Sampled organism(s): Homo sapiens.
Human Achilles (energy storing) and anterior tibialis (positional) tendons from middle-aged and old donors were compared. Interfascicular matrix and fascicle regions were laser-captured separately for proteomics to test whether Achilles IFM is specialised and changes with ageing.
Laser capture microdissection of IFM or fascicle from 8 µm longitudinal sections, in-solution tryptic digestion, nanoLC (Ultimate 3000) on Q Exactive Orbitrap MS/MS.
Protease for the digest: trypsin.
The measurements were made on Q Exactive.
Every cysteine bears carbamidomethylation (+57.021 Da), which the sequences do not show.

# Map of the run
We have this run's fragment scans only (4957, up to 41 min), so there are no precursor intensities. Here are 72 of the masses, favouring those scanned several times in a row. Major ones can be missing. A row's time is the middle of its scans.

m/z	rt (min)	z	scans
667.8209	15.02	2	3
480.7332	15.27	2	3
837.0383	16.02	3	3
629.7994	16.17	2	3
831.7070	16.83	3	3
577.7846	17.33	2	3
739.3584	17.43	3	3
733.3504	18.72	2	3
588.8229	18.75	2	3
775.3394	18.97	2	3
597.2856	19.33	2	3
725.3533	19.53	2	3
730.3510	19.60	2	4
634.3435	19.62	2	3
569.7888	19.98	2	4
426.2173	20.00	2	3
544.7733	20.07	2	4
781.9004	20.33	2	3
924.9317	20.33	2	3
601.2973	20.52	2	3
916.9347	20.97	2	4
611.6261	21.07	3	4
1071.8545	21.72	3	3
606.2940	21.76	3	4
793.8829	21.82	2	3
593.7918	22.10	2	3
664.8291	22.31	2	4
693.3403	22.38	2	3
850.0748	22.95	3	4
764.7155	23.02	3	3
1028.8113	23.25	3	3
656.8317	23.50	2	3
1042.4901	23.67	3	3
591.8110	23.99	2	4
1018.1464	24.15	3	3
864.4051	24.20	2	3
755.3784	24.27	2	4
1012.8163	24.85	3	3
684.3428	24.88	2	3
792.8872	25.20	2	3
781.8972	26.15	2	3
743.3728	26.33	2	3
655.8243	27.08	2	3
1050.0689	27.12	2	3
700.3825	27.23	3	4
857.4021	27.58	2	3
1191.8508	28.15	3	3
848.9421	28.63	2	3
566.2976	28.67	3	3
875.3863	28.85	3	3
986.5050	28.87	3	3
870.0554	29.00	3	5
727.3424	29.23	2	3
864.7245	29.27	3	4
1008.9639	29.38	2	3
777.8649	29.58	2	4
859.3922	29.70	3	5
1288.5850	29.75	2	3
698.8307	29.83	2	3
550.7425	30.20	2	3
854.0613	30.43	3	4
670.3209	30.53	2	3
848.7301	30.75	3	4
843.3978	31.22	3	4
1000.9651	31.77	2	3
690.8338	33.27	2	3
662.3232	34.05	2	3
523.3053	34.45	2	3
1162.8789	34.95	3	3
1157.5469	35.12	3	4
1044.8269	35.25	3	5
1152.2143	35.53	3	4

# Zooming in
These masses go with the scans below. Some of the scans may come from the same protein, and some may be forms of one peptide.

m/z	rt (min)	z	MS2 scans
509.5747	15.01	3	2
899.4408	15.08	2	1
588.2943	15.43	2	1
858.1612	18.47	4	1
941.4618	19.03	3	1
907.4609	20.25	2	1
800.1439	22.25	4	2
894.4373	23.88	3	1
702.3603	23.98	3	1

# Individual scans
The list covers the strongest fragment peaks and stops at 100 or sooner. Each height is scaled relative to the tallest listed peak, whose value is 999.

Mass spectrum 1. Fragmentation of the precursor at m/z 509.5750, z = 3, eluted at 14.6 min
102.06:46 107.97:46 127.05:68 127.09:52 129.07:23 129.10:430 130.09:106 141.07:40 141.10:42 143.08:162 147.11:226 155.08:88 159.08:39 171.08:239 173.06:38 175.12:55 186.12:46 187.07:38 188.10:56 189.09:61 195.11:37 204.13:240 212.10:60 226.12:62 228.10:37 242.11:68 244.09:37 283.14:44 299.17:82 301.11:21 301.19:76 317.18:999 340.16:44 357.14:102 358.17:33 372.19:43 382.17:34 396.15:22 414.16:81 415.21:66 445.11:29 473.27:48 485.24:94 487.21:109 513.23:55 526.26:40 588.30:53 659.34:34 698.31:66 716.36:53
Explained peaks: {"102.06": "immonium E", "127.09": "int. PG-CO", "129.07": "int. GA", "129.10": "y1-H2O", "130.09": "y1-NH3", "147.11": "y1", "155.08": "int. PG", "159.08": "int. GE-CO", "171.08": "b4-NH3(2+)", "173.06": "b2", "186.12": "y2-H2O", "187.07": "int. GE", "204.13": "y2", "212.10": "int. PGG", "228.10": "int. GGP(+15.99)", "242.11": "int. P(+15.99)GA", "244.09": "int. GAD", "283.14": "b3-H2O", "299.17": "y3-H2O", "301.11": "int. GADG", "317.18": "y3", "340.16": "b4-H2O", "357.14": "int. P(+15.99)GAD", "358.17": "b4", "382.17": "int. PGGP(+15.99)G", "414.16": "int. P(+15.99)GADG", "415.21": "y9(2+)", "473.27": "y5", "487.21": "b5", "513.23": "int. P(+15.99)GADGV", "588.30": "y6", "659.34": "y7", "698.31": "b8", "716.36": "y8"}
Top candidate: GDKGEPGGP(+15.99)GADGVP(+15.99)GK
Probability correct: 75%

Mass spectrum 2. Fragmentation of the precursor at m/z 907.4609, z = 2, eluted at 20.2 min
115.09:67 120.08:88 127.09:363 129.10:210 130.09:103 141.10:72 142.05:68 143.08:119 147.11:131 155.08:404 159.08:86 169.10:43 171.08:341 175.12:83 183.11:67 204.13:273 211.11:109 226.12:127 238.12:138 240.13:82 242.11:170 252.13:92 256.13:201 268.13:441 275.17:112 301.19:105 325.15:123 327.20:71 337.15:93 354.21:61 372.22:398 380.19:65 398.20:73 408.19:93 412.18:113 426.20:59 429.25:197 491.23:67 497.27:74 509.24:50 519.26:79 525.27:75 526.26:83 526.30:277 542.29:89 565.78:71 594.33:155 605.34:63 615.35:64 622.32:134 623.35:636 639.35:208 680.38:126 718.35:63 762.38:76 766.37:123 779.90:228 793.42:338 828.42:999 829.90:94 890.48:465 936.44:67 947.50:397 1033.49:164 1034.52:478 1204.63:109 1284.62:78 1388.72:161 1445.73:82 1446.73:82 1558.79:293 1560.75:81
Explained peaks: {"127.09": "int. GP-CO", "129.10": "y1-H2O", "130.09": "y1-NH3", "141.10": "int. PA-CO", "143.08": "int. P(+15.99)G-CO", "147.11": "y1", "155.08": "int. GP", "159.08": "b2", "169.10": "int. PA", "171.08": "int. P(+15.99)G", "183.11": "int. PP(+15.99)-CO", "204.13": "y2", "211.11": "int. PP(+15.99)", "226.12": "int. GPA", "238.12": "b3-H2O", "242.11": "int. GPS", "252.13": "int. GPP", "256.13": "b3", "268.13": "int. GPP(+15.99)", "275.17": "y3", "325.15": "int. GPP(+15.99)G", "354.21": "y4-H2O", "372.22": "y4", "380.19": "int. PGPAG", "398.20": "a5", "408.19": "b5-H2O", "412.18": "int. P(+15.99)GPSG", "426.20": "b5", "429.25": "y5", "509.24": "int. PP(+15.99)GPSG", "519.26": "int. PP(+15.99)GPPG", "525.27": "int. P(+15.99)GPSGI", "526.30": "y6", "623.35": "y7", "680.38": "y8", "762.38": "b9-H2O", "779.90": "y18(2+)", "793.42": "y9", "828.42": "y19(2+)", "890.48": "y10", "947.50": "y11", "1034.52": "y12", "1204.63": "y14", "1388.72": "y16", "1445.73": "y17", "1446.73": "y17 iso1", "1558.79": "y18"}
Top candidate: TGPP(+15.99)GPSGISGPP(+15.99)GPPGPAGK
Probability correct: 85%

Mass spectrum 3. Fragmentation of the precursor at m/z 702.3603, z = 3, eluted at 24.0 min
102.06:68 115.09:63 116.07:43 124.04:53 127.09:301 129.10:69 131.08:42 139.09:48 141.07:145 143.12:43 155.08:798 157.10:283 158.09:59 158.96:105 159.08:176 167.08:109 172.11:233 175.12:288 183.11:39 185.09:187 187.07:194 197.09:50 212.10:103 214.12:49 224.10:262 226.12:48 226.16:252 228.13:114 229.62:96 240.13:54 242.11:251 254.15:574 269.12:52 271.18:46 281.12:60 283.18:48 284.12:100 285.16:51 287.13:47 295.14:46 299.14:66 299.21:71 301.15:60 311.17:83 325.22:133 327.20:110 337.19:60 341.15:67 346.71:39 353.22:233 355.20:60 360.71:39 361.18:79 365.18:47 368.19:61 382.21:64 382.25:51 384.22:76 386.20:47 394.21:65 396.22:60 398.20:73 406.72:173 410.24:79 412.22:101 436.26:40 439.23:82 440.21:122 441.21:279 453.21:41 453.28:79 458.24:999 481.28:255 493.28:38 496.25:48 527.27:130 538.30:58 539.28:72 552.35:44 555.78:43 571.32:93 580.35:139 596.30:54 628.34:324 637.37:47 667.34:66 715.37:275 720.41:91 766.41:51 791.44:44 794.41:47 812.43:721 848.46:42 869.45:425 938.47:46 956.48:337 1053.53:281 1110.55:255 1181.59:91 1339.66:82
Explained peaks: {"102.06": "immonium E", "127.09": "int. PG-CO", "129.10": "int. GV-CO", "155.08": "int. PG", "157.10": "int. GV", "158.09": "y1-NH3", "159.08": "a2", "167.08": "int. PS-H2O", "175.12": "y1", "185.09": "int. PS", "187.07": "b2", "224.10": "int. GPS-H2O", "226.12": "int. AGP", "228.13": "int. VGA", "229.62": "y4(2+)", "242.11": "int. GPS", "254.15": "int. PGV", "284.12": "b3", "285.16": "int. GAVG", "287.13": "y2-NH3", "299.14": "int. GPSG", "327.20": "int. VVGA", "341.15": "b4", "353.22": "int. PGVV", "355.20": "int. PSGL", "361.18": "y3", "398.20": "y8-NH3(2+)", "406.72": "y8(2+)", "410.24": "int. PGVVG", "412.22": "a5", "440.21": "b5", "441.21": "y4-NH3", "458.24": "y4", "481.28": "int. PGVVGA", "527.27": "y11(2+)", "539.28": "b6", "555.78": "y12(2+)", "571.32": "y5", "596.30": "b7", "628.34": "y6", "667.34": "b8", "715.37": "y7", "766.41": "b9", "794.41": "y8-H2O", "812.43": "y8", "869.45": "y9", "938.47": "y10-H2O", "956.48": "y10", "1053.53": "y11", "1110.55": "y12", "1181.59": "y13", "1339.66": "y15"}
Top candidate: GEPGVVGAVGTAGPSGPSGLPGER
Probability correct: 99%

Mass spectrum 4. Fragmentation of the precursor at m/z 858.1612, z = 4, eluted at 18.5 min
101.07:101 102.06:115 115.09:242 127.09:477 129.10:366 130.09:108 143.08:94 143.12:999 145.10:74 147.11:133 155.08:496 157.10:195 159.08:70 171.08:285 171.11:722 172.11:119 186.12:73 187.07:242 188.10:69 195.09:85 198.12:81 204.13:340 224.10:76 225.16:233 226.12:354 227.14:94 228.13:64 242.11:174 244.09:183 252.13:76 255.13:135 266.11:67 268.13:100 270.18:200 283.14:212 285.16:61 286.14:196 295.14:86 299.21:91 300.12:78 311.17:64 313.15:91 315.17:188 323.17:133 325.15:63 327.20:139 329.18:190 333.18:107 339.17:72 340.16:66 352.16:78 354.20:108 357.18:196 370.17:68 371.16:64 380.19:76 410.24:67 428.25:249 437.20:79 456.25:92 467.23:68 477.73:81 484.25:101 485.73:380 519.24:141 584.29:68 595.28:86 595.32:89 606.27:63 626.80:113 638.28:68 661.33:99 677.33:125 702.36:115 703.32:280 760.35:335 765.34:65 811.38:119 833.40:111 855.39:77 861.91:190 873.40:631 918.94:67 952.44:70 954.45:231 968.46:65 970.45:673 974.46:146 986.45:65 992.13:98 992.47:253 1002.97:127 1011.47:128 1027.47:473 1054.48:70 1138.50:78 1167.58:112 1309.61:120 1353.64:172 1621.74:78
Explained peaks: {"101.07": "immonium Q", "102.06": "immonium E", "127.09": "int. PG-CO", "129.10": "y1-H2O", "130.09": "y1-NH3", "143.08": "int. P(+15.99)G-CO", "143.12": "a2", "147.11": "y1", "155.08": "int. PG", "157.10": "int. VG", "159.08": "int. SA", "171.08": "int. P(+15.99)G", "171.11": "b2", "186.12": "y2-H2O", "187.07": "int. GE", "198.12": "int. PQ-CO", "204.13": "y2", "224.10": "int. PGS-H2O", "226.12": "int. PQ", "242.11": "int. PGS", "252.13": "int. PGP", "268.13": "int. GPP(+15.99)", "270.18": "b3", "283.14": "int. GPQ", "286.14": "int. VGE", "299.21": "a4", "313.15": "int. PAGS", "315.17": "y3-H2O", "323.17": "int. PGPA", "325.15": "int. GPP(+15.99)G", "327.20": "b4", "333.18": "y3", "340.16": "int. GPQG", "370.17": "int. PGSAG", "371.16": "int. EPGS", "380.19": "int. PQGP", "428.25": "a5", "437.20": "y9(2+)", "456.25": "b5", "467.23": "int. PGPAGS", "485.73": "y10(2+)", "519.24": "y5", "606.27": "y6", "626.80": "y13(2+)", "703.32": "y7", "760.35": "y8", "811.38": "y18(2+)", "855.39": "y9-H2O", "873.40": "y9", "952.44": "y10-H2O", "968.46": "y21(2+)", "970.45": "y10", "992.13": "y33(3+)", "992.47": "y33(3+) iso1", "1027.47": "y11", "1138.50": "y12-NH3", "1309.61": "y14", "1621.74": "y18"}
Top candidate: GLVGEPGPAGSKGESGNKGEPGSAGPQGPP(+15.99)GPSGEEGK
Probability correct: 40%

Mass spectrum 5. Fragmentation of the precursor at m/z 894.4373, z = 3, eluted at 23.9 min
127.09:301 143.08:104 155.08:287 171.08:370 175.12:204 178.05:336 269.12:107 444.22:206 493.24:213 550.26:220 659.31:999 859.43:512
Explained peaks: no assignments
Top candidate: no peptide assigned

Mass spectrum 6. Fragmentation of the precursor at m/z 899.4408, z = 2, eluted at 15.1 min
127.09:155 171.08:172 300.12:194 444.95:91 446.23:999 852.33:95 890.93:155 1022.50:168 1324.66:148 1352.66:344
Explained peaks: {"171.08": "b2", "300.12": "int. GEP(+15.99)", "446.23": "y4", "890.93": "p-NH3(2+)", "1324.66": "a14", "1352.66": "b14"}
Top candidate: GP(+15.99)SGPQGIRGDKGEP(+15.99)GEK
Probability correct: 25%

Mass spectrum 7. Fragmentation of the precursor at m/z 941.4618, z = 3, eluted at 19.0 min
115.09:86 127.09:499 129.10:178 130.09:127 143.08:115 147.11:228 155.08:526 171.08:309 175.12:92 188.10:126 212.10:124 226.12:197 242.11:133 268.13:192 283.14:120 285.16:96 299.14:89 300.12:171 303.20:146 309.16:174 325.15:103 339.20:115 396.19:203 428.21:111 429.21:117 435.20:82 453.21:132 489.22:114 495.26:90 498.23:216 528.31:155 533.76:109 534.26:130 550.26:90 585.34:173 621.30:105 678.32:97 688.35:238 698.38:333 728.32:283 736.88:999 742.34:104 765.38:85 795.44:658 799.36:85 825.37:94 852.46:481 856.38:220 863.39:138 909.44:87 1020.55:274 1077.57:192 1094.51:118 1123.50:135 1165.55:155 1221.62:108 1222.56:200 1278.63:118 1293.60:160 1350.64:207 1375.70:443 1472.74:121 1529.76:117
Explained peaks: {"127.09": "int. GP-CO", "129.10": "y1-H2O", "130.09": "y1-NH3", "143.08": "int. P(+15.99)G-CO", "147.11": "y1", "155.08": "int. GP", "171.08": "int. P(+15.99)G", "212.10": "int. GGP", "226.12": "int. PQ", "242.11": "b3", "268.13": "int. GPP(+15.99)", "283.14": "int. GPQ", "285.16": "int. QGV", "299.14": "b4", "300.12": "int. P(+15.99)GE", "303.20": "y3", "309.16": "int. GPPG", "325.15": "int. GGPP(+15.99)", "396.19": "int. P(+15.99)GPQ", "428.21": "int. P(+15.99)GEK", "453.21": "int. P(+15.99)GPQG", "495.26": "int. PP(+15.99)GVAG", "528.31": "y5", "550.26": "int. PP(+15.99)GPQG", "585.34": "y6", "688.35": "y16(2+)", "698.38": "y7", "736.88": "y17(2+)", "742.34": "b8", "765.38": "y18(2+)", "795.44": "y8", "799.36": "b9", "852.46": "y9", "856.38": "b10", "1020.55": "y11", "1077.57": "y12", "1123.50": "b13", "1221.62": "y14", "1222.56": "b14", "1278.63": "y15", "1293.60": "b15", "1350.64": "b16", "1375.70": "y16", "1472.74": "y17", "1529.76": "y18"}
Top candidate: GAP(+15.99)GEKGEGGPP(+15.99)GVAGPPGGSGPAGPP(+15.99)GPQGVK
Probability correct: 70%

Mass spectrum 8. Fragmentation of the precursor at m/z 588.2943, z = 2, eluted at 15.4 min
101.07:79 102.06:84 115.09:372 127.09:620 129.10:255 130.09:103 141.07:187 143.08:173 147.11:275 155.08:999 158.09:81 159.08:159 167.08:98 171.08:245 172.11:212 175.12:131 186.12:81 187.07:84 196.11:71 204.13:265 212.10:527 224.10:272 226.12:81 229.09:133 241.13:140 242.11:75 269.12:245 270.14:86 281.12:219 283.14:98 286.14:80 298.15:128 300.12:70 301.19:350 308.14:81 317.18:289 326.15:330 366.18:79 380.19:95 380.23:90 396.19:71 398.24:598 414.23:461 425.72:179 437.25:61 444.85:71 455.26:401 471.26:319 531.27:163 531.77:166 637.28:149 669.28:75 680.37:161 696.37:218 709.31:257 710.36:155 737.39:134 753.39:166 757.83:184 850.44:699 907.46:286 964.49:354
Explained peaks: {"101.07": "immonium Q", "129.10": "y1-H2O", "130.09": "y1-NH3", "147.11": "y1", "186.12": "y2-H2O", "204.13": "y2", "212.10": "b3", "241.13": "a4", "269.12": "b4", "283.14": "int. GPQ", "298.15": "a5", "301.19": "y3", "308.14": "b5-H2O", "326.15": "b5", "380.19": "int. PQGP", "380.23": "y4-H2O", "396.19": "int. P(+15.99)GPQ", "398.24": "y4", "425.72": "y9(2+)", "455.26": "y5", "531.27": "y12(2+)", "531.77": "y12(2+) iso1", "680.37": "y7", "737.39": "y8", "850.44": "y9", "907.46": "y10", "964.49": "y11"}
Top candidate: GGPGGP(+15.99)GPQGPPGK
Probability correct: 65%

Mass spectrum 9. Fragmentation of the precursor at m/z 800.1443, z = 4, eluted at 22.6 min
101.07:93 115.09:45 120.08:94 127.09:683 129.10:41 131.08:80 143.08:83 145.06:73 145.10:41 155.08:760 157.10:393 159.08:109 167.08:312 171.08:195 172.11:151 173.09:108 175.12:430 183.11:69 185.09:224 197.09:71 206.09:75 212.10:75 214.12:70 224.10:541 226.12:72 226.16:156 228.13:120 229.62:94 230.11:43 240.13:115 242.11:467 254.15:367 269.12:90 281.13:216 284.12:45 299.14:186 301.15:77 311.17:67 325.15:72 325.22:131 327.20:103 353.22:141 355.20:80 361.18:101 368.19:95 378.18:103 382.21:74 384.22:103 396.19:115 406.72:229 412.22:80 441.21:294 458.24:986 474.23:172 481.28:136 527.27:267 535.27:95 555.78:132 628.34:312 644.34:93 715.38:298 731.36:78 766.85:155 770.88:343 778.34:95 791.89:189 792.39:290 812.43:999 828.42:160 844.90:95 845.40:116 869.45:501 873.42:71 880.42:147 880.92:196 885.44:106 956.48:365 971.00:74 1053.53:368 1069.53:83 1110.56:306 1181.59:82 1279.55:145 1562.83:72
Explained peaks: {"127.09": "a2", "129.10": "int. GV-CO", "131.08": "int. GT-CO", "143.08": "int. P(+15.99)G-CO", "145.06": "int. SG", "145.10": "int. TA-CO", "155.08": "b2", "157.10": "int. GV", "159.08": "int. GT", "167.08": "int. PS-H2O", "171.08": "int. P(+15.99)G", "173.09": "int. TA", "175.12": "y1", "185.09": "int. PS", "212.10": "int. GTA-H2O", "214.12": "a3", "224.10": "b3-H2O", "226.12": "int. AGP", "228.13": "int. VGA", "229.62": "y4(2+)", "230.11": "int. GTA", "242.11": "b3", "281.13": "b4-H2O", "284.12": "int. PGE", "299.14": "b4", "325.15": "int. GPP(+15.99)G", "327.20": "int. VVGA", "355.20": "int. PSGL", "361.18": "y3", "368.19": "a5", "378.18": "b5-H2O", "396.19": "b5", "406.72": "y8(2+)", "441.21": "y4-NH3", "458.24": "y4", "527.27": "y11(2+)", "555.78": "y12(2+)", "628.34": "y6", "715.38": "y7", "766.85": "b17(2+)", "778.34": "b9", "812.43": "y8", "844.90": "b19(2+)", "845.40": "b19(2+) iso1", "869.45": "y9", "880.42": "b20(2+)", "880.92": "b20(2+) iso1", "956.48": "y10", "1053.53": "y11", "1110.56": "y12", "1181.59": "y13"}
Top candidate: GPSGPP(+15.99)GPDGNKGEP(+15.99)GVVGAVGTAGPSGPSGLPGER
Probability correct: 45%
Competing matches: GPSGPP(+15.99)GP(+15.99)DGNKGEPGVVGAVGTAGPSGPSGLPGER 15%

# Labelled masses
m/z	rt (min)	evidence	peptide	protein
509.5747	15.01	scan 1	GDKGEPGGP(+15.99)GADGVP(+15.99)GK (uncertain)	COL3A1, if the peptide is right
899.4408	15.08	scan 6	GP(+15.99)SGPQGIRGDKGEP(+15.99)GEK (only a guess)	COL1A2, if the peptide is right
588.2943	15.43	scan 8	GGPGGP(+15.99)GPQGPPGK (uncertain)	COL3A1, if the peptide is right
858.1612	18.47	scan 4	GLVGEPGPAGSKGESGNKGEPGSAGPQGPP(+15.99)GPSGEEGK (only a guess)	COL1A2, if the peptide is right
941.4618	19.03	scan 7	GAP(+15.99)GEKGEGGPP(+15.99)GVAGPPGGSGPAGPP(+15.99)GPQGVK (uncertain)	COL3A1, if the peptide is right
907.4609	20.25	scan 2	TGPP(+15.99)GPSGISGPP(+15.99)GPPGPAGK	COL1A2
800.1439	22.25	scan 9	GPSGPP(+15.99)GPDGNKGEP(+15.99)GVVGAVGTAGPSGPSGLPGER (only a guess)	COL1A2, if the peptide is right
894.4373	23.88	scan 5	no label	-
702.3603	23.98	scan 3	GEPGVVGAVGTAGPSGPSGLPGER	COL1A2

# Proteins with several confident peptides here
- Scans 2 and 3: 2 peptides of Collagen alpha-2(I) chain (COL1A2, P08123). These scans cover residues 622-645 and 795-815 of its 1366 residues. Scans 4, 6 and 9 may belong here too.